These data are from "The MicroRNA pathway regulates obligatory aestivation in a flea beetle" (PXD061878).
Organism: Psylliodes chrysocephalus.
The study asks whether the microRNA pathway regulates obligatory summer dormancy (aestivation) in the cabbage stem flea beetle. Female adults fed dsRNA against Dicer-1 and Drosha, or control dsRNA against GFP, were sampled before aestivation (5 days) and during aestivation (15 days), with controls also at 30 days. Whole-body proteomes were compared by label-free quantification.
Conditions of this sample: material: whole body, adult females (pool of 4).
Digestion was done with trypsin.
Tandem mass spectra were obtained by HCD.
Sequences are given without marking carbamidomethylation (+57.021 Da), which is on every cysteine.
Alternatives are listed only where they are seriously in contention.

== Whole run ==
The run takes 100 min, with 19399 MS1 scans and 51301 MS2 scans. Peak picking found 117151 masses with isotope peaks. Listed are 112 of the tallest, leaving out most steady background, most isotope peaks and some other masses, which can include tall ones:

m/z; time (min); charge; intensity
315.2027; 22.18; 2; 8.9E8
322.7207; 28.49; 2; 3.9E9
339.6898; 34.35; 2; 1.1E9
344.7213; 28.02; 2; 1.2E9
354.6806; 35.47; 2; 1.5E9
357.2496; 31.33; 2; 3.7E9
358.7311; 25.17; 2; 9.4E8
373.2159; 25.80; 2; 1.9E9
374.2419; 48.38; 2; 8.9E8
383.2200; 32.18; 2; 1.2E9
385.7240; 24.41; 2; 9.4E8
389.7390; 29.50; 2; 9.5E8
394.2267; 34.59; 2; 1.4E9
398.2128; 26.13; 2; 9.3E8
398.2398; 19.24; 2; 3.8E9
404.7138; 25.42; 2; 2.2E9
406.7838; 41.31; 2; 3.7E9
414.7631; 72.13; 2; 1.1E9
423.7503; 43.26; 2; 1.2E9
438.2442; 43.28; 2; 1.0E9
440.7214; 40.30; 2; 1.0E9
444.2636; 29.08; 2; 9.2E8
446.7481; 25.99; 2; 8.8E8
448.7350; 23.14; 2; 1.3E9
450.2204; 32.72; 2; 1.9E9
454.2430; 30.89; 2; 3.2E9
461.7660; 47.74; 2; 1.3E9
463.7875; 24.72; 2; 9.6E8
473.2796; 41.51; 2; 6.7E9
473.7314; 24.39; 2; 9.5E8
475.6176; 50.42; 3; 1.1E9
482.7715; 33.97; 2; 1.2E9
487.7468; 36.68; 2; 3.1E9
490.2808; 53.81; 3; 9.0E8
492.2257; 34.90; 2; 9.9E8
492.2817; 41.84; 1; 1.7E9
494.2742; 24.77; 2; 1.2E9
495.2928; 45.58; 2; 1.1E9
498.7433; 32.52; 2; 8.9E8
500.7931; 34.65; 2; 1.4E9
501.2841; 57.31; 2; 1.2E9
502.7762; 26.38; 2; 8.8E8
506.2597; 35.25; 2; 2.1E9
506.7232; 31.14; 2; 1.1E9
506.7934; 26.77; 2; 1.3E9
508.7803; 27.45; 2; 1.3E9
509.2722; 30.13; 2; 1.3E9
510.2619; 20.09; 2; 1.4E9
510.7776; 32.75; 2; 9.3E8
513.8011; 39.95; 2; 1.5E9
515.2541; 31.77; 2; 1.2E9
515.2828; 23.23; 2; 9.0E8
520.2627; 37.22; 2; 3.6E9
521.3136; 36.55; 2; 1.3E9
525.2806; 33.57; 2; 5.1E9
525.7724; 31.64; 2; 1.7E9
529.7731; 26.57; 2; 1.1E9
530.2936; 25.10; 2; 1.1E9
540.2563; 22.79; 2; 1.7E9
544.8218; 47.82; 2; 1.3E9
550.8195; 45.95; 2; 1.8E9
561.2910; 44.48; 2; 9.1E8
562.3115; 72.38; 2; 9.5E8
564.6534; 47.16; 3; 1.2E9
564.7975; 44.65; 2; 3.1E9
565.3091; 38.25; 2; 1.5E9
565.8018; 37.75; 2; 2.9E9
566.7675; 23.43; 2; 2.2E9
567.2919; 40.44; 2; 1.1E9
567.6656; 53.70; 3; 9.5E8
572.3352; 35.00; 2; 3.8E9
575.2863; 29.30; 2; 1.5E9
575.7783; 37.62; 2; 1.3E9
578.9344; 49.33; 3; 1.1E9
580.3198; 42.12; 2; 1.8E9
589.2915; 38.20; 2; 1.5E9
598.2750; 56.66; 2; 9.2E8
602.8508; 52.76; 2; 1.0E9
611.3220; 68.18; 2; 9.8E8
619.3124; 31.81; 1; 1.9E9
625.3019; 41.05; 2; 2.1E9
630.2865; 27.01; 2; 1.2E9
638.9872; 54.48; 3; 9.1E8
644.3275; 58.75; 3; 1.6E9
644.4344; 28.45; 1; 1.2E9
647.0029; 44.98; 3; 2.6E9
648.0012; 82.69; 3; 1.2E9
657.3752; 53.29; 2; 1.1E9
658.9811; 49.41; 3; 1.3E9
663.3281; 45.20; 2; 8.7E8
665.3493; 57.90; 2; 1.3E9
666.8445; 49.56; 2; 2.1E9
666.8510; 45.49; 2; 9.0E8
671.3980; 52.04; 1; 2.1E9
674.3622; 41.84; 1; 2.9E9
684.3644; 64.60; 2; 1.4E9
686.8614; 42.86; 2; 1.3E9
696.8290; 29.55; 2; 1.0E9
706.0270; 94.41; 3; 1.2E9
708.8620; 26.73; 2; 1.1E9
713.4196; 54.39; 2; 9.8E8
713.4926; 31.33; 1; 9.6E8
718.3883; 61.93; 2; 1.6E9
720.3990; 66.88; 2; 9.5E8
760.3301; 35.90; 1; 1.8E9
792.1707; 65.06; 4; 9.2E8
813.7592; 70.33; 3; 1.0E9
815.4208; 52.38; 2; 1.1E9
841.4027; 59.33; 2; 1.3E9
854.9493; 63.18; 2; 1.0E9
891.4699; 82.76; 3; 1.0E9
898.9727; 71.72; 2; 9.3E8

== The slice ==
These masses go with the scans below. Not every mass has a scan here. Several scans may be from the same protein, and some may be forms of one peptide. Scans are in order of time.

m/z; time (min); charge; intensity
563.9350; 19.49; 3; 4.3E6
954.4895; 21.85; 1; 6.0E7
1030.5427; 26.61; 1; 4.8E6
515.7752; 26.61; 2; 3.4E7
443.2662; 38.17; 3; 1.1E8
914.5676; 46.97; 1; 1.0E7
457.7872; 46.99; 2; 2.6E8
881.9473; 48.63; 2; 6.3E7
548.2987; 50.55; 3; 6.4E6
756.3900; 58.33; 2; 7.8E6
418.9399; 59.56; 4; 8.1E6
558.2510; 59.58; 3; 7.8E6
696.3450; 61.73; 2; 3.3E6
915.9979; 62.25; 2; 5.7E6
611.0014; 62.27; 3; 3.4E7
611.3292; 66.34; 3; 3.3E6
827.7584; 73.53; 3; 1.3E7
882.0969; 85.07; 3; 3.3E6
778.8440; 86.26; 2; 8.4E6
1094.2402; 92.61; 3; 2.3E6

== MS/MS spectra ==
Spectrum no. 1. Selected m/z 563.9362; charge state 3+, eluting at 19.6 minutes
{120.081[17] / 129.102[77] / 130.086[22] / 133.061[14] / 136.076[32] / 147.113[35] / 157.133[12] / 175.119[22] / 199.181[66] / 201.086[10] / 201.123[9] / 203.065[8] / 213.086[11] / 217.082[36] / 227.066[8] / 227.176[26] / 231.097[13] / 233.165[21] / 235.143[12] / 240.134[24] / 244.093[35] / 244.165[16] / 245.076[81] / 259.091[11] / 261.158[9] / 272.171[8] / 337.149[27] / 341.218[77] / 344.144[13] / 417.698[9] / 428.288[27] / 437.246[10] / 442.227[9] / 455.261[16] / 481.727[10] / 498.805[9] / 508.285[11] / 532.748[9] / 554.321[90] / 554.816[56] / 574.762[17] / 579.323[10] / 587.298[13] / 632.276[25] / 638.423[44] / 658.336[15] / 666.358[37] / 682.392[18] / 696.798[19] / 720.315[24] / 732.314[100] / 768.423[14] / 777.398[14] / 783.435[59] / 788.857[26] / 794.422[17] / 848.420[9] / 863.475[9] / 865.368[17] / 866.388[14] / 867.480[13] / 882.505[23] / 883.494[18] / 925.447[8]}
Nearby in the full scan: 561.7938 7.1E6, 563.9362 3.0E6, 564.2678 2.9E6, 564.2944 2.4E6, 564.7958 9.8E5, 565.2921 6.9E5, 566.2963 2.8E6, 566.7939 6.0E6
Sequence: LLAEDADNKS(fo)DEVSR
Estimated confidence: tentative
Close rivals: LLAEDADNKSDEVS(fo)R (tentative)
The doubt is over which residue is modified.
Identified fragments, taking the likeliest candidate:
{120.081[17] ? / 129.102[77] ? / 130.086[22] ? / 133.061[14] ? / 136.076[32] ? / 147.113[35] ? / 157.133[12] ? / 175.119[22] y1 / 199.181[66] a2 / 201.086[10] ? / 201.123[9] ? / 203.065[8] ? / 213.086[11] ? / 217.082[36] ? / 227.066[8] ? / 227.176[26] b2 / 231.097[13] ? / 233.165[21] ? / 235.143[12] ? / 240.134[24] ? / 244.093[35] ? / 244.165[16] ? / 245.076[81] ? / 259.091[11] ? / 261.158[9] ? / 272.171[8] ? / 337.149[27] ? / 341.218[77] ? / 344.144[13] DEV internal / 417.698[9] ? / 428.288[27] ? / 437.246[10] ? / 442.227[9] ? / 455.261[16] ? / 481.727[10] y8(2+) / 498.805[9] ? / 508.285[11] ? / 532.748[9] ? / 554.321[90] ? / 554.816[56] ? / 574.762[17] y10(2+) / 579.323[10] ? / 587.298[13] ? / 632.276[25] y11(2+) / 638.423[44] ? / 658.336[15] ? / 666.358[37] ? / 682.392[18] ? / 696.798[19] y12(2+) / 720.315[24] y6 / 732.314[100] y13(2+) / 768.423[14] ? / 777.398[14] ? / 783.435[59] ? / 788.857[26] y14(2+) / 794.422[17] ? / 848.420[9] y7 / 863.475[9] ? / 865.368[17] ? / 866.388[14] ? / 867.480[13] ? / 882.505[23] ? / 883.494[18] ? / 925.447[8] ?}

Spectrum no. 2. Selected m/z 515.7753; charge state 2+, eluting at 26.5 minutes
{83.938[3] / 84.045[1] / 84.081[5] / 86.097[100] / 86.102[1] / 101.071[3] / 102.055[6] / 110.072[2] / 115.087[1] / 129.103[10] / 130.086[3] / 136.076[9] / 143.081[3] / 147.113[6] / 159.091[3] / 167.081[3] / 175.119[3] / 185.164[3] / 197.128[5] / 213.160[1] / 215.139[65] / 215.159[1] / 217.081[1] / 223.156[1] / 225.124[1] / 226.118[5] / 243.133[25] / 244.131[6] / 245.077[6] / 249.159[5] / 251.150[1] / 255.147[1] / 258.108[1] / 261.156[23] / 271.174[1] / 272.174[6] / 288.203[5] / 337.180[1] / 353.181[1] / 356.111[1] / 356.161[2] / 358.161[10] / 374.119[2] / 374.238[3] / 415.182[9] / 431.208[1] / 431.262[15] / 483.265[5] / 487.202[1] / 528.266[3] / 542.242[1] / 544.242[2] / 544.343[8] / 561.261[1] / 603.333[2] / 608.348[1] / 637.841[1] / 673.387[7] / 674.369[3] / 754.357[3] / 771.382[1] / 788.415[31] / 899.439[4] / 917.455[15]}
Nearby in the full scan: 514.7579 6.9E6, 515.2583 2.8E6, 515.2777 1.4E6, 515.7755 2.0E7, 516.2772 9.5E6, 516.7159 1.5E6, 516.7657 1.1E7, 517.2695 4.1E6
Sequence: LEDELGINK
Estimated confidence: firm
Identified fragments:
{83.938[3] ? / 84.045[1] immonium E-18 / 84.081[5] immonium K-17 / 86.097[100] immonium L/I / 86.102[1] ? / 101.071[3] ? / 102.055[6] immonium E / 110.072[2] ? / 115.087[1] ? / 129.103[10] y1-18 / 130.086[3] y1-17 / 136.076[9] ? / 143.081[3] ? / 147.113[6] y1 / 159.091[3] ? / 167.081[3] ? / 175.119[3] ? / 185.164[3] ? / 197.128[5] ? / 213.160[1] ? / 215.139[65] a2 / 215.159[1] ? / 217.081[1] ED-28 internal / 223.156[1] ? / 225.124[1] b2-18 / 226.118[5] ? / 243.133[25] b2 / 244.131[6] y2-17 / 245.077[6] ED internal / 249.159[5] ? / 251.150[1] ? / 255.147[1] ? / 258.108[1] ? / 261.156[23] y2 / 271.174[1] ? / 272.174[6] ? / 288.203[5] ? / 337.180[1] ? / 353.181[1] ? / 356.111[1] EDE-18 internal / 356.161[2] ? / 358.161[10] b3 / 374.119[2] EDE internal / 374.238[3] y3 / 415.182[9] DELG internal / 431.208[1] ? / 431.262[15] y4 / 483.265[5] ? / 487.202[1] b4 / 528.266[3] ? / 542.242[1] ? / 544.242[2] ? / 544.343[8] y5 / 561.261[1] ? / 603.333[2] ? / 608.348[1] ? / 637.841[1] ? / 673.387[7] y6 / 674.369[3] ? / 754.357[3] ? / 771.382[1] y7-17 / 788.415[31] y7 / 899.439[4] y8-18 / 917.455[15] y8}

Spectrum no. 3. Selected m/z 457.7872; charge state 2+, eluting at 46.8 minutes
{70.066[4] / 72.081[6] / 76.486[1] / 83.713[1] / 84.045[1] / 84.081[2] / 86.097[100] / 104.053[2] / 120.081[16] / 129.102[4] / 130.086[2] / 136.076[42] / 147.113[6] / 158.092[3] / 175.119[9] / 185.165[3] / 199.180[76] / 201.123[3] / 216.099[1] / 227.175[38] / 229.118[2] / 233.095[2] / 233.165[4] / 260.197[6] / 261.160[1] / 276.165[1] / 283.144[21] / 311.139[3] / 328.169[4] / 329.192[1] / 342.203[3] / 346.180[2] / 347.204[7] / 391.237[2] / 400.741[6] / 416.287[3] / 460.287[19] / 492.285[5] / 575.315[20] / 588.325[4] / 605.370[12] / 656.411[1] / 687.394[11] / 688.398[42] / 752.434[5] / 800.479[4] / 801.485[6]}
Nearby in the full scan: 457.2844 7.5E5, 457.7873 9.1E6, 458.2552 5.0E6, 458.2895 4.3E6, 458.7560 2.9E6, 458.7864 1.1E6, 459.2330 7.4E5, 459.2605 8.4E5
Sequence: LLLDIATR
Estimated confidence: good
Identified fragments:
{70.066[4] ? / 72.081[6] ? / 76.486[1] ? / 83.713[1] ? / 84.045[1] ? / 84.081[2] ? / 86.097[100] immonium L/I / 104.053[2] ? / 120.081[16] ? / 129.102[4] ? / 130.086[2] ? / 136.076[42] ? / 147.113[6] ? / 158.092[3] y1-17 / 175.119[9] y1 / 185.165[3] ? / 199.180[76] a2 / 201.123[3] LD-28 internal / 216.099[1] ? / 227.175[38] b2 / 229.118[2] LD internal / 233.095[2] ? / 233.165[4] ? / 260.197[6] ? / 261.160[1] ? / 276.165[1] y2 / 283.144[21] ? / 311.139[3] ? / 328.169[4] ? / 329.192[1] y3-18 / 342.203[3] LLD internal / 346.180[2] ? / 347.204[7] y3 / 391.237[2] ? / 400.741[6] ? / 416.287[3] ? / 460.287[19] y4 / 492.285[5] ? / 575.315[20] y5 / 588.325[4] ? / 605.370[12] ? / 656.411[1] ? / 687.394[11] ? / 688.398[42] y6 / 752.434[5] ? / 800.479[4] ? / 801.485[6] y7}
Another precursor seems to contribute: YFLTMIK, charge 2, m/z 458.25; its peaks: y1 147.113, y2 260.197, b2 311.139, y3 391.237, y4 492.285, y5 605.370, y6 752.434

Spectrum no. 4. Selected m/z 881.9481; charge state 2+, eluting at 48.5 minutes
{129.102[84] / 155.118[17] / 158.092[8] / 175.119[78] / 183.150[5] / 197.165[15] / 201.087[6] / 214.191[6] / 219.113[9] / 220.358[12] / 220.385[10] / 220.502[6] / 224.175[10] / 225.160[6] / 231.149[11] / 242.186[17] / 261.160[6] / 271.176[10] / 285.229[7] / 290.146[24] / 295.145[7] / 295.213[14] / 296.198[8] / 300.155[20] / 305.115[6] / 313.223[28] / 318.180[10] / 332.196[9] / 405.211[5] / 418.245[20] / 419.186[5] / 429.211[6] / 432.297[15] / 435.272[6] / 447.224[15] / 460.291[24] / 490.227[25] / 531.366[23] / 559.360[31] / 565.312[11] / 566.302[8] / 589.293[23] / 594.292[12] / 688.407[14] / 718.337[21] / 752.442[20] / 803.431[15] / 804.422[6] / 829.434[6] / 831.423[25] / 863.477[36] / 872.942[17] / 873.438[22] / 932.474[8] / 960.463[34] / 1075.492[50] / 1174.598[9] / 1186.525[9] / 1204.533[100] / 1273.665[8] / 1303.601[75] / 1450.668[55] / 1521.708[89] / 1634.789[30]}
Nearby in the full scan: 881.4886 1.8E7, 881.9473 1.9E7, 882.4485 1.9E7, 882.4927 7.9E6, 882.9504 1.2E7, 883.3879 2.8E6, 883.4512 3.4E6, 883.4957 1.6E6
Sequence: KLAFVEDELEVAEDR
Estimated confidence: firm
Identified fragments:
{129.102[84] ? / 155.118[17] ? / 158.092[8] y1-17 / 175.119[78] y1 / 183.150[5] ? / 197.165[15] ? / 201.087[6] AE internal / 214.191[6] a2 / 219.113[9] AF internal / 220.358[12] ? / 220.385[10] ? / 220.502[6] ? / 224.175[10] b2-18 / 225.160[6] b2-17 / 231.149[11] ? / 242.186[17] b2 / 261.160[6] ? / 271.176[10] ? / 285.229[7] a3 / 290.146[24] y2 / 295.145[7] ? / 295.213[14] b3-18 / 296.198[8] b3-17 / 300.155[20] EVA internal / 305.115[6] ? / 313.223[28] b3 / 318.180[10] AFV internal / 332.196[9] LAF internal / 405.211[5] ? / 418.245[20] ? / 419.186[5] y3 / 429.211[6] ? / 432.297[15] a4 / 435.272[6] ? / 447.224[15] AFVE internal / 460.291[24] b4 / 490.227[25] y4 / 531.366[23] a5 / 559.360[31] b5 / 565.312[11] ? / 566.302[8] ? / 589.293[23] y5 / 594.292[12] ? / 688.407[14] b6 / 718.337[21] y6 / 752.442[20] ? / 803.431[15] b7 / 804.422[6] ? / 829.434[6] ? / 831.423[25] y7 / 863.477[36] ? / 872.942[17] prec-18(2+) / 873.438[22] prec-17(2+) / 932.474[8] b8 / 960.463[34] y8 / 1075.492[50] y9 / 1174.598[9] b10 / 1186.525[9] y10-18 / 1204.533[100] y10 / 1273.665[8] b11 / 1303.601[75] y11 / 1450.668[55] y12 / 1521.708[89] y13 / 1634.789[30] y14}

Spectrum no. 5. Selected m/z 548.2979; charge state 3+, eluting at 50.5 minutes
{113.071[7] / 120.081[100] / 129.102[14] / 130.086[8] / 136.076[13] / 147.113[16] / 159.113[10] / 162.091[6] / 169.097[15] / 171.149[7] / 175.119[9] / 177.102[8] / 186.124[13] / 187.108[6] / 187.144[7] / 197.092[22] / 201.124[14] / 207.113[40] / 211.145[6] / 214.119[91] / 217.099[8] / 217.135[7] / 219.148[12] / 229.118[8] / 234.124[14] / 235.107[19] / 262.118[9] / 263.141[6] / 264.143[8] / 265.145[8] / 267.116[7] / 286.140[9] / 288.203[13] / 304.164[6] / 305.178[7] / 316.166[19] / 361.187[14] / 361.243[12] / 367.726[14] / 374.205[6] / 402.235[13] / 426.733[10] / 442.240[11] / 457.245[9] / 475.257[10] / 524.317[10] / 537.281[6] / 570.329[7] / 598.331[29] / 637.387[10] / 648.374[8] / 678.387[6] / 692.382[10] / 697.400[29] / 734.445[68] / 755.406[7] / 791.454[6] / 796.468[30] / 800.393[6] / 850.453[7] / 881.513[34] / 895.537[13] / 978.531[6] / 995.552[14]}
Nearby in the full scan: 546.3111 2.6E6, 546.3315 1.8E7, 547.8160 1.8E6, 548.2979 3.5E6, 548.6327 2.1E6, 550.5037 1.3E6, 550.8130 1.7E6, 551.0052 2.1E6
Sequence: FSVEDGLVVVGVHSAK
Estimated confidence: firm
Identified fragments:
{113.071[7] ? / 120.081[100] immonium F / 129.102[14] y1-18 / 130.086[8] y1-17 / 136.076[13] ? / 147.113[16] y1 / 159.113[10] ? / 162.091[6] ? / 169.097[15] ? / 171.149[7] ? / 175.119[9] ? / 177.102[8] ? / 186.124[13] ? / 187.108[6] ? / 187.144[7] ? / 197.092[22] ? / 201.124[14] y2-17 / 207.113[40] a2 / 211.145[6] ? / 214.119[91] ? / 217.099[8] b2-18 / 217.135[7] ? / 219.148[12] ? / 229.118[8] ? / 234.124[14] ? / 235.107[19] b2 / 262.118[9] ? / 263.141[6] ? / 264.143[8] ? / 265.145[8] ? / 267.116[7] ? / 286.140[9] DGL internal / 288.203[13] ? / 304.164[6] ? / 305.178[7] y3 / 316.166[19] b3-18 / 361.187[14] ? / 361.243[12] ? / 367.726[14] ? / 374.205[6] ? / 402.235[13] ? / 426.733[10] ? / 442.240[11] y4 / 457.245[9] ? / 475.257[10] ? / 524.317[10] y11-18(2+) / 537.281[6] ? / 570.329[7] ? / 598.331[29] y6 / 637.387[10] ? / 648.374[8] ? / 678.387[6] ? / 692.382[10] ? / 697.400[29] y7 / 734.445[68] ? / 755.406[7] ? / 791.454[6] ? / 796.468[30] y8 / 800.393[6] ? / 850.453[7] ? / 881.513[34] ? / 895.537[13] y9 / 978.531[6] ? / 995.552[14] ?}

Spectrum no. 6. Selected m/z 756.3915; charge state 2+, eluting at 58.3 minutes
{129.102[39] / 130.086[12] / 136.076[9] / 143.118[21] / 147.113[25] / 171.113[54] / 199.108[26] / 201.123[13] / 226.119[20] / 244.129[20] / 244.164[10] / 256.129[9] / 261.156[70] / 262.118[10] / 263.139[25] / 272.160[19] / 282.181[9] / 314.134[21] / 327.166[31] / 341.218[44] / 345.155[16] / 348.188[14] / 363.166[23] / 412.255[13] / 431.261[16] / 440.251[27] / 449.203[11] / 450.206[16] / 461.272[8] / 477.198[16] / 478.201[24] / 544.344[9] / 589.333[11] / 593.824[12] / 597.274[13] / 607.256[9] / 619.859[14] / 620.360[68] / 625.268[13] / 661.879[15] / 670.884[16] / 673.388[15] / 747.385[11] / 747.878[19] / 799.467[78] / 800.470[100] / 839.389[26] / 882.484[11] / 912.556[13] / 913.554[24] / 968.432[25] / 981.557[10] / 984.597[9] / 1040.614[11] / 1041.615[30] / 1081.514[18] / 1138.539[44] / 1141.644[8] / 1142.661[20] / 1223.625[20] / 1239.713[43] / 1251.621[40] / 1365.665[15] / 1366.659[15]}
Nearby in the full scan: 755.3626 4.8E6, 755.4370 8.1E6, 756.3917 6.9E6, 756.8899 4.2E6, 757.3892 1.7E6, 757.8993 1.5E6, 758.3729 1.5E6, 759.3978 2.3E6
Against scan 2, the neutral mass is about 481.23 Da heavier. Recurring here: scan 2's y1, y2, y4, y5 and y6. Shifted by that mass: that scan's b3 to 839.389 (b7 here), b4 to 968.432 (b8 here).
Sequence: EVD(-h2o)RLEDELGINK
Estimated confidence: fair
Close rivals: E(-h2o)VDRLEDELGINK (speculative); EVDRLED(-h2o)ELGINK (speculative)
The doubt is over which residue is modified.
Identified fragments, taking the likeliest candidate:
{129.102[39] y1-18 / 130.086[12] y1-17 / 136.076[9] ? / 143.118[21] ? / 147.113[25] y1 / 171.113[54] ? / 199.108[26] ? / 201.123[13] a2 / 226.119[20] ? / 244.129[20] y2-17 / 244.164[10] ? / 256.129[9] ? / 261.156[70] y2 / 262.118[10] ? / 263.139[25] ? / 272.160[19] ? / 282.181[9] ? / 314.134[21] ? / 327.166[31] ? / 341.218[44] ? / 345.155[16] ? / 348.188[14] ? / 363.166[23] ? / 412.255[13] ? / 431.261[16] y4 / 440.251[27] ? / 449.203[11] ? / 450.206[16] ? / 461.272[8] ? / 477.198[16] ? / 478.201[24] ? / 544.344[9] y5 / 589.333[11] ? / 593.824[12] y10(2+) / 597.274[13] ? / 607.256[9] ? / 619.859[14] ? / 620.360[68] ? / 625.268[13] ? / 661.879[15] ? / 670.884[16] ? / 673.388[15] y6 / 747.385[11] prec-18(2+) / 747.878[19] prec-17(2+) / 799.467[78] ? / 800.470[100] ? / 839.389[26] b7 / 882.484[11] ? / 912.556[13] ? / 913.554[24] ? / 968.432[25] b8 / 981.557[10] ? / 984.597[9] ? / 1040.614[11] ? / 1041.615[30] ? / 1081.514[18] b9 / 1138.539[44] b10 / 1141.644[8] ? / 1142.661[20] ? / 1223.625[20] a11 / 1239.713[43] ? / 1251.621[40] b11 / 1365.665[15] b12 / 1366.659[15] b12 isotope}

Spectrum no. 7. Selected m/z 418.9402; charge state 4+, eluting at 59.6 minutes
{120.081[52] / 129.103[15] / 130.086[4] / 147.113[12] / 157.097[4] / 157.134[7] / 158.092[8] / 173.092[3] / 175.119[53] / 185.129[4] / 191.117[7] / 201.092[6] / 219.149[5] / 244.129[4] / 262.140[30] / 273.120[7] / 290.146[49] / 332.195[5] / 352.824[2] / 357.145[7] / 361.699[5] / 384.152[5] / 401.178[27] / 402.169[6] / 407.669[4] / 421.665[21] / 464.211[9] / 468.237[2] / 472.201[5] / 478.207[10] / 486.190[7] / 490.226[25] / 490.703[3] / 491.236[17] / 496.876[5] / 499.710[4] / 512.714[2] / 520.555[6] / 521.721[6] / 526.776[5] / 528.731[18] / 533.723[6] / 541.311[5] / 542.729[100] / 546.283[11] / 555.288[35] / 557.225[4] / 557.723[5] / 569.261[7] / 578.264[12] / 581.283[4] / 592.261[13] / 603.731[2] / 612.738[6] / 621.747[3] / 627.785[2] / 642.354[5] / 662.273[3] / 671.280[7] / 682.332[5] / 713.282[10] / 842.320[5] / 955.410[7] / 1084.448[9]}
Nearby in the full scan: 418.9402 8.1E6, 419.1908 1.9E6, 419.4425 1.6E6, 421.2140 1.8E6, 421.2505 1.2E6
Compared with scan 4, the neutral mass is about 90.15 Da lighter. Shared peaks include that scan's y1, y2 and y4. Moved by the same mass: that scan's b7 to 713.282 (b6 here), b8 to 842.320 (b7 here), b10 to 1084.448 (b9 here).
Sequence: LAFVEDELEVAEDR + a calcium ion in place of two protons (+37.947 Da) (site open)
Estimated confidence: good
Identified fragments:
{120.081[52] immonium F / 129.103[15] ? / 130.086[4] ? / 147.113[12] ? / 157.097[4] ? / 157.134[7] a2 / 158.092[8] y1-17 / 173.092[3] ? / 175.119[53] y1 / 185.129[4] b2 / 191.117[7] ? / 201.092[6] y3-18(2+) / 219.149[5] ? / 244.129[4] ? / 262.140[30] ? / 273.120[7] y2-17 / 290.146[49] y2 / 332.195[5] b3 / 352.824[2] ? / 357.145[7] ? / 361.699[5] ? / 384.152[5] ? / 401.178[27] y3-18 / 402.169[6] ? / 407.669[4] ? / 421.665[21] ? / 464.211[9] ? / 468.237[2] ? / 472.201[5] ? / 478.207[10] ? / 486.190[7] ? / 490.226[25] y4 / 490.703[3] ? / 491.236[17] ? / 496.876[5] ? / 499.710[4] ? / 512.714[2] ? / 520.555[6] ? / 521.721[6] ? / 526.776[5] ? / 528.731[18] ? / 533.723[6] ? / 541.311[5] ? / 542.729[100] ? / 546.283[11] ? / 555.288[35] ? / 557.225[4] y9(2+) / 557.723[5] y9(2+) isotope / 569.261[7] ? / 578.264[12] ? / 581.283[4] ? / 592.261[13] ? / 603.731[2] ? / 612.738[6] y10-18(2+) / 621.747[3] y10(2+) / 627.785[2] ? / 642.354[5] ? / 662.273[3] y11-18(2+) / 671.280[7] y11(2+) / 682.332[5] ? / 713.282[10] b6 / 842.320[5] b7 / 955.410[7] b8 / 1084.448[9] b9}

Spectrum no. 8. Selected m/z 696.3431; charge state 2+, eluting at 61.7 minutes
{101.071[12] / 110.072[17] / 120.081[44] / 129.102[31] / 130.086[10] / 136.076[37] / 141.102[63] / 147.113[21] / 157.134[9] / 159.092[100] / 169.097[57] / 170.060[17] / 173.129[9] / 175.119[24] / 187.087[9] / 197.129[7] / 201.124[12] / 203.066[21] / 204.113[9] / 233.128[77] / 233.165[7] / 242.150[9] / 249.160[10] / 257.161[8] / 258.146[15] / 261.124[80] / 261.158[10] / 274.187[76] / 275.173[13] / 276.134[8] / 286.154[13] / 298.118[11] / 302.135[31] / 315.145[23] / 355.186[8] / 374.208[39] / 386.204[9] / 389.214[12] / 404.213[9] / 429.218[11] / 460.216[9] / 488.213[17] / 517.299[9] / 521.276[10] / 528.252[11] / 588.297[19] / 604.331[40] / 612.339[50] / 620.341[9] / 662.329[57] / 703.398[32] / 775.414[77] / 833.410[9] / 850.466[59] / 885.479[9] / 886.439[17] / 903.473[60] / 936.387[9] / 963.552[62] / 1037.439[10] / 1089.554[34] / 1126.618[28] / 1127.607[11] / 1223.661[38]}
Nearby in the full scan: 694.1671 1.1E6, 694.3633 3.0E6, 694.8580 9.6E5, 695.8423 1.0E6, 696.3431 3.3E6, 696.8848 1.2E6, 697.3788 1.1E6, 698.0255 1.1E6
Sequence: SDVWQICLDVR via the M+1 peak
Estimated confidence: firm
Identified fragments:
{101.071[12] immonium Q / 110.072[17] ? / 120.081[44] ? / 129.102[31] ? / 130.086[10] ? / 136.076[37] ? / 141.102[63] ? / 147.113[21] ? / 157.134[9] ? / 159.092[100] immonium W / 169.097[57] ? / 170.060[17] ? / 173.129[9] ? / 175.119[24] y1 / 187.087[9] ? / 197.129[7] ? / 201.124[12] ? / 203.066[21] b2 / 204.113[9] ? / 233.128[77] ? / 233.165[7] ? / 242.150[9] ? / 249.160[10] ? / 257.161[8] y2-17 / 258.146[15] ? / 261.124[80] ? / 261.158[10] ? / 274.187[76] y2 / 275.173[13] ? / 276.134[8] ? / 286.154[13] ? / 298.118[11] ? / 302.135[31] b3 / 315.145[23] ? / 355.186[8] ? / 374.208[39] ? / 386.204[9] ? / 389.214[12] y3 / 404.213[9] ? / 429.218[11] ? / 460.216[9] a4 / 488.213[17] b4 / 517.299[9] ? / 521.276[10] ? / 528.252[11] ? / 588.297[19] ? / 604.331[40] ? / 612.339[50] ? / 620.341[9] ? / 662.329[57] y5 / 703.398[32] ? / 775.414[77] y6 / 833.410[9] ? / 850.466[59] ? / 885.479[9] ? / 886.439[17] y7-17 / 903.473[60] y7 / 936.387[9] ? / 963.552[62] ? / 1037.439[10] ? / 1089.554[34] y8 / 1126.618[28] ? / 1127.607[11] ? / 1223.661[38] ?}

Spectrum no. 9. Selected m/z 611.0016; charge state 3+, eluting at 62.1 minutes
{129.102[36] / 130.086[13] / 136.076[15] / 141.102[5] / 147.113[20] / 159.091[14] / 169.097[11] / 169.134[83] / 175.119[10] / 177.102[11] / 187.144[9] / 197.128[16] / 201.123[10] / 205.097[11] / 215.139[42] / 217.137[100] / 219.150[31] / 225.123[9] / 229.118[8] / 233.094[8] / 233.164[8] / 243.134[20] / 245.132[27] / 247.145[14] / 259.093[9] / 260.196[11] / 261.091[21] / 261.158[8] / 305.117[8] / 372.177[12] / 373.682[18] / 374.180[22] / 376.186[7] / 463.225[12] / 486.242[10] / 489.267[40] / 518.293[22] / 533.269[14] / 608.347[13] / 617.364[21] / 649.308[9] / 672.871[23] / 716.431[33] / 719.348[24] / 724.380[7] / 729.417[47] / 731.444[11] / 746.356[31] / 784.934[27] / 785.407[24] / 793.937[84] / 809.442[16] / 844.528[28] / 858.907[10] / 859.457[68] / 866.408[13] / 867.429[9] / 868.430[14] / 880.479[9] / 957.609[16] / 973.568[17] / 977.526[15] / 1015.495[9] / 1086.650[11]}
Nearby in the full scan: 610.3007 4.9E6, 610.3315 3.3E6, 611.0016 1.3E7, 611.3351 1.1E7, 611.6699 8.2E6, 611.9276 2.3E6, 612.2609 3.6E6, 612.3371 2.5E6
Sequence: IMELEEELKVVGNSLK
Estimated confidence: firm
Identified fragments:
{129.102[36] y1-18 / 130.086[13] y1-17 / 136.076[15] ? / 141.102[5] ? / 147.113[20] y1 / 159.091[14] ? / 169.097[11] ? / 169.134[83] ? / 175.119[10] ? / 177.102[11] ? / 187.144[9] ? / 197.128[16] ? / 201.123[10] SL internal / 205.097[11] ? / 215.139[42] EL-28 internal / 217.137[100] a2 / 219.150[31] ? / 225.123[9] EL-18 internal / 229.118[8] ? / 233.094[8] ME-28 internal / 233.164[8] ? / 243.134[20] EL internal / 245.132[27] b2 / 247.145[14] ? / 259.093[9] EE internal / 260.196[11] y2 / 261.091[21] ME internal / 261.158[8] ? / 305.117[8] ? / 372.177[12] ELE internal / 373.682[18] ? / 374.180[22] b3 / 376.186[7] ? / 463.225[12] ? / 486.242[10] ? / 489.267[40] ? / 518.293[22] y5 / 533.269[14] ? / 608.347[13] y11(2+) / 617.364[21] y6 / 649.308[9] ? / 672.871[23] y12(2+) / 716.431[33] y7 / 719.348[24] ? / 724.380[7] ? / 729.417[47] y13(2+) / 731.444[11] ? / 746.356[31] ? / 784.934[27] y14-18(2+) / 785.407[24] ? / 793.937[84] y14(2+) / 809.442[16] ? / 844.528[28] y8 / 858.907[10] ? / 859.457[68] y15(2+) / 866.408[13] ? / 867.429[9] ? / 868.430[14] ? / 880.479[9] ? / 957.609[16] y9 / 973.568[17] ? / 977.526[15] ? / 1015.495[9] ? / 1086.650[11] y10}

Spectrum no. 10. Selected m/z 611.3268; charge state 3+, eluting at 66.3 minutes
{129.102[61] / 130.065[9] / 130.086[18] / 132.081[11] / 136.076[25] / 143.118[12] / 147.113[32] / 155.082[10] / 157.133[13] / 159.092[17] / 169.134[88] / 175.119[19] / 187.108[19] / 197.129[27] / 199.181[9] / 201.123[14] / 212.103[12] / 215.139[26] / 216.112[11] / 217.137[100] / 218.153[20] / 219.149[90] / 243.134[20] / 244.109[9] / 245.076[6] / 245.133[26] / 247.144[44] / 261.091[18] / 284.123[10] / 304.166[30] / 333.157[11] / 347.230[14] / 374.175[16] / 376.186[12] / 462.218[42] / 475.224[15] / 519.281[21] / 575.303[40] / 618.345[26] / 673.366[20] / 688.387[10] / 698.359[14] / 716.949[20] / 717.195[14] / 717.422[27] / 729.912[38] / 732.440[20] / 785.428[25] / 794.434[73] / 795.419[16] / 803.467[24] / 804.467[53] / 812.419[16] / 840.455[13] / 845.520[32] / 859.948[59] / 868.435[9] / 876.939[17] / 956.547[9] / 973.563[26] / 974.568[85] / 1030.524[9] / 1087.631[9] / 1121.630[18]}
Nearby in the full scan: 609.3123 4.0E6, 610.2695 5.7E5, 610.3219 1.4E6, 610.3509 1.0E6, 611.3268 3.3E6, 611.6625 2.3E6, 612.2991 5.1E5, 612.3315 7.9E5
Compared with scan 9, this peptide measures about 0.98 Da heavier. Recurring here: scan 9's b2, b3 and y1. Shifted by that mass: scan 9's y5 to 519.281, y6 to 618.345, y7 to 717.422, y8 to 845.520, y10 to 1087.631.
Sequence: IMELEEELKVVGN(deam)SLK
Estimated confidence: good
Identified fragments:
{129.102[61] y1-18 / 130.065[9] ? / 130.086[18] y1-17 / 132.081[11] ? / 136.076[25] ? / 143.118[12] ? / 147.113[32] y1 / 155.082[10] ? / 157.133[13] ? / 159.092[17] ? / 169.134[88] ? / 175.119[19] ? / 187.108[19] ? / 197.129[27] ? / 199.181[9] ? / 201.123[14] ? / 212.103[12] ? / 215.139[26] ? / 216.112[11] ? / 217.137[100] a2 / 218.153[20] ? / 219.149[90] ? / 243.134[20] ? / 244.109[9] ? / 245.076[6] ? / 245.133[26] b2 / 247.144[44] ? / 261.091[18] ? / 284.123[10] ? / 304.166[30] ? / 333.157[11] ? / 347.230[14] y3 / 374.175[16] b3 / 376.186[12] ? / 462.218[42] ? / 475.224[15] ? / 519.281[21] y5 / 575.303[40] ? / 618.345[26] y6 / 673.366[20] y12(2+) / 688.387[10] ? / 698.359[14] ? / 716.949[20] ? / 717.195[14] ? / 717.422[27] y7 / 729.912[38] y13(2+) / 732.440[20] ? / 785.428[25] y14-18(2+) / 794.434[73] y14(2+) / 795.419[16] ? / 803.467[24] ? / 804.467[53] ? / 812.419[16] ? / 840.455[13] ? / 845.520[32] y8 / 859.948[59] y15(2+) / 868.435[9] ? / 876.939[17] ? / 956.547[9] ? / 973.563[26] ? / 974.568[85] ? / 1030.524[9] ? / 1087.631[9] y10 / 1121.630[18] ?}

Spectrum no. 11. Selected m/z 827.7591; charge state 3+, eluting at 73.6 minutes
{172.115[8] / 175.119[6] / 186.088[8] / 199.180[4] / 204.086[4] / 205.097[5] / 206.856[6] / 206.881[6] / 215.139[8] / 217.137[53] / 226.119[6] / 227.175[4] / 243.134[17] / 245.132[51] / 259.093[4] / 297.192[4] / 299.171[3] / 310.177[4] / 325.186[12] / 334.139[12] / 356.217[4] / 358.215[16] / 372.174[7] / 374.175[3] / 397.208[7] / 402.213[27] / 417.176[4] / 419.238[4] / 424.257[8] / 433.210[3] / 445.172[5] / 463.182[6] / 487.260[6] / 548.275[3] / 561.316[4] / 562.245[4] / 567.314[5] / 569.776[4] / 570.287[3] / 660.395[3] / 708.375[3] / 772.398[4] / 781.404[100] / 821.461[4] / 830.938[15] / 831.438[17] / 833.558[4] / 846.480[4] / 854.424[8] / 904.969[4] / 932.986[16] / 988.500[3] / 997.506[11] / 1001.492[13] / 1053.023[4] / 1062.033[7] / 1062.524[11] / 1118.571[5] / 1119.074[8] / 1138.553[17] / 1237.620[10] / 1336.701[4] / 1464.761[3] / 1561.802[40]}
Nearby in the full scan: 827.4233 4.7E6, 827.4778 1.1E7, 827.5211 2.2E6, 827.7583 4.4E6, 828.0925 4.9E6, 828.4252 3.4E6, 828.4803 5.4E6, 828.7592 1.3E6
Sequence: MLLEEGFVPGAVVHFGTEGLSYK via the M+1 peak
Estimated confidence: firm
Identified fragments:
{172.115[8] ? / 175.119[6] ? / 186.088[8] ? / 199.180[4] LL-28 internal / 204.086[4] ? / 205.097[5] GF internal / 206.856[6] ? / 206.881[6] ? / 215.139[8] LE-28 internal / 217.137[53] a2 / 226.119[6] PGA internal / 227.175[4] LL internal / 243.134[17] LE internal / 245.132[51] b2 / 259.093[4] EE internal / 297.192[4] ? / 299.171[3] ? / 310.177[4] y2 / 325.186[12] VPGA internal / 334.139[12] EGF internal / 356.217[4] LLE internal / 358.215[16] b3 / 372.174[7] LEE internal / 374.175[3] ? / 397.208[7] y3 / 402.213[27] ? / 417.176[4] ? / 419.238[4] ? / 424.257[8] PGAVV internal / 433.210[3] EGFV internal / 445.172[5] ? / 463.182[6] EEGF internal / 487.260[6] b4 / 548.275[3] ? / 561.316[4] PGAVVH internal / 562.245[4] ? / 567.314[5] y5 / 569.776[4] y10(2+) / 570.287[3] ? / 660.395[3] ? / 708.375[3] ? / 772.398[4] y15-18(2+) / 781.404[100] y15(2+) / 821.461[4] ? / 830.938[15] y16(2+) / 831.438[17] y16(2+) isotope / 833.558[4] ? / 846.480[4] ? / 854.424[8] y8 / 904.969[4] ? / 932.986[16] y18(2+) / 988.500[3] y19-18(2+) / 997.506[11] y19(2+) / 1001.492[13] y9 / 1053.023[4] y20-18(2+) / 1062.033[7] y20(2+) / 1062.524[11] ? / 1118.571[5] y21(2+) / 1119.074[8] y21(2+) isotope / 1138.553[17] y10 / 1237.620[10] y11 / 1336.701[4] y12 / 1464.761[3] y14 / 1561.802[40] y15}

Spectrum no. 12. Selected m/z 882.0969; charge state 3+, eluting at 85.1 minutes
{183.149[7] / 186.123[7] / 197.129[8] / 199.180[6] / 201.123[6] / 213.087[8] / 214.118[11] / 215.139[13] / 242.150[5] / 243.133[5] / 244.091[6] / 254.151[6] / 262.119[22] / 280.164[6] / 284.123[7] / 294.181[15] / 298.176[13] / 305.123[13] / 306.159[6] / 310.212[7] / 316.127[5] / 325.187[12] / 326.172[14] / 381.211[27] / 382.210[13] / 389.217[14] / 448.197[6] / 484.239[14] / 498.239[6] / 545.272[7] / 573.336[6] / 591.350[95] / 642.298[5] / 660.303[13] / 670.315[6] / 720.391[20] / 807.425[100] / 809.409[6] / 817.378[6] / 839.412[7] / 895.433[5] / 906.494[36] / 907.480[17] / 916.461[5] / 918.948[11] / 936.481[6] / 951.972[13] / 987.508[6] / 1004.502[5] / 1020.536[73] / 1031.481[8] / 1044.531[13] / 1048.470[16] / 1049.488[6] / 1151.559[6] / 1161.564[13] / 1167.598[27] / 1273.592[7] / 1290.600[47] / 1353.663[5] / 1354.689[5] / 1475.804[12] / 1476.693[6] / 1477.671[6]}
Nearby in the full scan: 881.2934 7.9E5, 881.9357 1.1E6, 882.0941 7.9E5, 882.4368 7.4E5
Sequence: YGPVQDFPSGLEWFNVSEPLSFK via the M+1 peak
Estimated confidence: firm
Identified fragments:
{183.149[7] ? / 186.123[7] NV-28 internal / 197.129[8] PV internal / 199.180[6] ? / 201.123[6] LS internal / 213.087[8] ? / 214.118[11] NV internal / 215.139[13] LE-28 internal / 242.150[5] ? / 243.133[5] LE internal / 244.091[6] QD internal / 254.151[6] GPV internal / 262.119[22] FN internal / 280.164[6] PLS-18 internal / 284.123[7] ? / 294.181[15] y2 / 298.176[13] PLS internal / 305.123[13] ? / 306.159[6] ? / 310.212[7] ? / 316.127[5] EW internal / 325.187[12] PVQ internal / 326.172[14] ? / 381.211[27] y3 / 382.210[13] GPVQ internal / 389.217[14] ? / 448.197[6] WFN internal / 484.239[14] PSGLE internal / 498.239[6] ? / 545.272[7] b5 / 573.336[6] y5-18 / 591.350[95] y5 / 642.298[5] b6-18 / 660.303[13] b6 / 670.315[6] PSGLEW internal / 720.391[20] y6 / 807.425[100] y7 / 809.409[6] ? / 817.378[6] ? / 839.412[7] ? / 895.433[5] ? / 906.494[36] y8 / 907.480[17] ? / 916.461[5] ? / 918.948[11] y16(2+) / 936.481[6] ? / 951.972[13] ? / 987.508[6] ? / 1004.502[5] ? / 1020.536[73] y9 / 1031.481[8] ? / 1044.531[13] ? / 1048.470[16] b10 / 1049.488[6] ? / 1151.559[6] ? / 1161.564[13] b11 / 1167.598[27] y10 / 1273.592[7] b12-17 / 1290.600[47] b12 / 1353.663[5] y11 / 1354.689[5] ? / 1475.804[12] ? / 1476.693[6] b13 / 1477.671[6] ?}

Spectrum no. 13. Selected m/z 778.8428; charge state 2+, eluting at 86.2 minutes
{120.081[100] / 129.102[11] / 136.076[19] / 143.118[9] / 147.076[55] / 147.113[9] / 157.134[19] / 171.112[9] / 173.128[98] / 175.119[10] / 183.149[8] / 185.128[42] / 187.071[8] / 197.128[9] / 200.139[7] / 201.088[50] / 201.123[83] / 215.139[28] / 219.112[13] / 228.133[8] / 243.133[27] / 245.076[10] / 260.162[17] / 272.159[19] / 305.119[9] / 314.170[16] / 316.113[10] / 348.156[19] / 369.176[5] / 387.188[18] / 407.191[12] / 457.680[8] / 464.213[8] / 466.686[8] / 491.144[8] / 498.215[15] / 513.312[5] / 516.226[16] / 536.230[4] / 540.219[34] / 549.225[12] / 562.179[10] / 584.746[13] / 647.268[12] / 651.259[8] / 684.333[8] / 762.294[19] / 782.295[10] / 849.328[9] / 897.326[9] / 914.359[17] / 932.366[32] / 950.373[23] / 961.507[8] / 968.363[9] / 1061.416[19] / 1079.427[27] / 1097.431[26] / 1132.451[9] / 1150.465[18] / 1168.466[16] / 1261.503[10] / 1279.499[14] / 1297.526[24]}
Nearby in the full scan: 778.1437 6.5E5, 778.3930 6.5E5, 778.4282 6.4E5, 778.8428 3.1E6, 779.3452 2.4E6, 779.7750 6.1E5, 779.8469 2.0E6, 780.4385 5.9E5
Sequence: SLADEMDSTFAELAG
Estimated confidence: firm
Identified fragments:
{120.081[100] immonium F / 129.102[11] ? / 136.076[19] ? / 143.118[9] ? / 147.076[55] y2 / 147.113[9] ? / 157.134[19] LA-28 internal / 171.112[9] ? / 173.128[98] a2 / 175.119[10] ? / 183.149[8] ? / 185.128[42] LA internal / 187.071[8] AD internal / 197.128[9] ? / 200.139[7] ? / 201.088[50] AE internal / 201.123[83] b2 / 215.139[28] EL-28 internal / 219.112[13] FA internal / 228.133[8] ? / 243.133[27] EL internal / 245.076[10] DE internal / 260.162[17] y3 / 272.159[19] b3 / 305.119[9] ? / 314.170[16] AEL internal / 316.113[10] ADE internal / 348.156[19] FAE internal / 369.176[5] b4-18 / 387.188[18] b4 / 407.191[12] STFA internal / 457.680[8] ? / 464.213[8] ? / 466.686[8] ? / 491.144[8] DEMD internal / 498.215[15] b5-18 / 513.312[5] ? / 516.226[16] b5 / 536.230[4] ? / 540.219[34] ? / 549.225[12] ? / 562.179[10] ? / 584.746[13] ? / 647.268[12] b6 / 651.259[8] ? / 684.333[8] ? / 762.294[19] b7 / 782.295[10] ? / 849.328[9] b8 / 897.326[9] ? / 914.359[17] ? / 932.366[32] b9-18 / 950.373[23] b9 / 961.507[8] ? / 968.363[9] ? / 1061.416[19] ? / 1079.427[27] b10-18 / 1097.431[26] b10 / 1132.451[9] ? / 1150.465[18] b11-18 / 1168.466[16] b11 / 1261.503[10] ? / 1279.499[14] b12-18 / 1297.526[24] b12}

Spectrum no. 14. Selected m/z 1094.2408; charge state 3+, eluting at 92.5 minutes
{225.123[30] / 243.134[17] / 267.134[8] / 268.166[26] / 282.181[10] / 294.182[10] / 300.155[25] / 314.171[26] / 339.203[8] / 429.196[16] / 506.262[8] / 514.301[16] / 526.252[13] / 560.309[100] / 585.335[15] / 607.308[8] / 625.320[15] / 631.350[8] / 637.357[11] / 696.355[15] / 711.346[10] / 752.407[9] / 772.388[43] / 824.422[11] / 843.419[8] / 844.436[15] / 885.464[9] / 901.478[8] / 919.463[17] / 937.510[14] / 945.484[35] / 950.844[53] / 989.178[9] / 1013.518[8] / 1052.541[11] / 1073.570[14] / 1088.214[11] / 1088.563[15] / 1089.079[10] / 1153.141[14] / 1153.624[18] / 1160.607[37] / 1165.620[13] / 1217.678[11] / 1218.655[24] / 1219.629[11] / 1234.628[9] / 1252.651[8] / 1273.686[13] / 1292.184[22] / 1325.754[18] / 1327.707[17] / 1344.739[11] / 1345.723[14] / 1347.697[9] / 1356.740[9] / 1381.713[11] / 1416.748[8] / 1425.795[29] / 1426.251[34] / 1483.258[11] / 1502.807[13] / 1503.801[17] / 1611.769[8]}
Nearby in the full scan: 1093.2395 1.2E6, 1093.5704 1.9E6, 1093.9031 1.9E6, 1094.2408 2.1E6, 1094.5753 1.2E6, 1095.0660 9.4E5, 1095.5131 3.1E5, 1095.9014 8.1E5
Sequence: no peptide assigned

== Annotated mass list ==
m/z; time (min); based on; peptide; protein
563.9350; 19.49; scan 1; LLAEDADNKS(fo)DEVSR (site uncertain); Tropomyosin (A0A9P0GL25)
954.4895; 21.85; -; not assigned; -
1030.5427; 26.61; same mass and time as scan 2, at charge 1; LEDELGINK; Tropomyosin (A0A9P0GL25)
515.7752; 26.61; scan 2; LEDELGINK; Tropomyosin (A0A9P0GL25)
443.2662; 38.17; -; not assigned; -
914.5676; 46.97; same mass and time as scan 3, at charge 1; LLLDIATR; -
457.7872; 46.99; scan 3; LLLDIATR; -
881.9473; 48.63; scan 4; KLAFVEDELEVAEDR; Tropomyosin (A0A9P0GL25)
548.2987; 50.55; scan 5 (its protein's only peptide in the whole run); FSVEDGLVVVGVHSAK; Thioredoxin domain-containing protein (A0A9P0CTP0) (rests on one peptide)
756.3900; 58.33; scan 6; EVD(-h2o)RLEDELGINK (site uncertain); Tropomyosin (A0A9P0GL25)
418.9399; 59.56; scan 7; LAFVEDELEVAEDR plus a calcium ion in place of two protons (+37.947 Da), site not determined; Tropomyosin (A0A9P0GL25)
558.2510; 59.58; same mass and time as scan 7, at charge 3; LAFVEDELEVAEDR and a calcium ion in place of two protons (+37.947 Da), position not fixed by the fragments; Tropomyosin (A0A9P0GL25)
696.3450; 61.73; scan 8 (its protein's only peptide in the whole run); SDVWQICLDVR via the M+1 peak; TBC1 domain family member 23 (A0A9P0GBM2) (rests on one peptide)
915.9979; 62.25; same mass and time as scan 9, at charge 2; IMELEEELKVVGNSLK; Tropomyosin (A0A9P0GL25)
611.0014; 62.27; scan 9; IMELEEELKVVGNSLK; Tropomyosin (A0A9P0GL25)
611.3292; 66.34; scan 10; IMELEEELKVVGN(deam)SLK; Tropomyosin (A0A9P0GL25)
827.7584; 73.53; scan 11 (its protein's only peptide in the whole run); MLLEEGFVPGAVVHFGTEGLSYK via the M+1 peak; UBX domain-containing protein (A0A9P0CLW7) (rests on one peptide)
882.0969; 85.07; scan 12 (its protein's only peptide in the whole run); YGPVQDFPSGLEWFNVSEPLSFK via the M+1 peak; Thioredoxin domain-containing protein (A0A9P0CTP0) (rests on one peptide)
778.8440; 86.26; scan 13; SLADEMDSTFAELAG; Tropomyosin (A0A9P0GL25)
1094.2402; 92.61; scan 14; not assigned; -

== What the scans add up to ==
- Scans 1, 2, 4, 6, 7, 9, 10 and 13: 7 peptides of Tropomyosin (PSYICH_LOCUS13360, A0A9P0GL25). These scans cover residues 153-182, 190-205, 252-264 and 269-283 of its 284 residues.
- Scans 5 and 12: 2 peptides of Thioredoxin domain-containing protein (PSYICH_LOCUS8567, A0A9P0CTP0). These scans cover residues 36-58 and 92-107 of its 714 residues.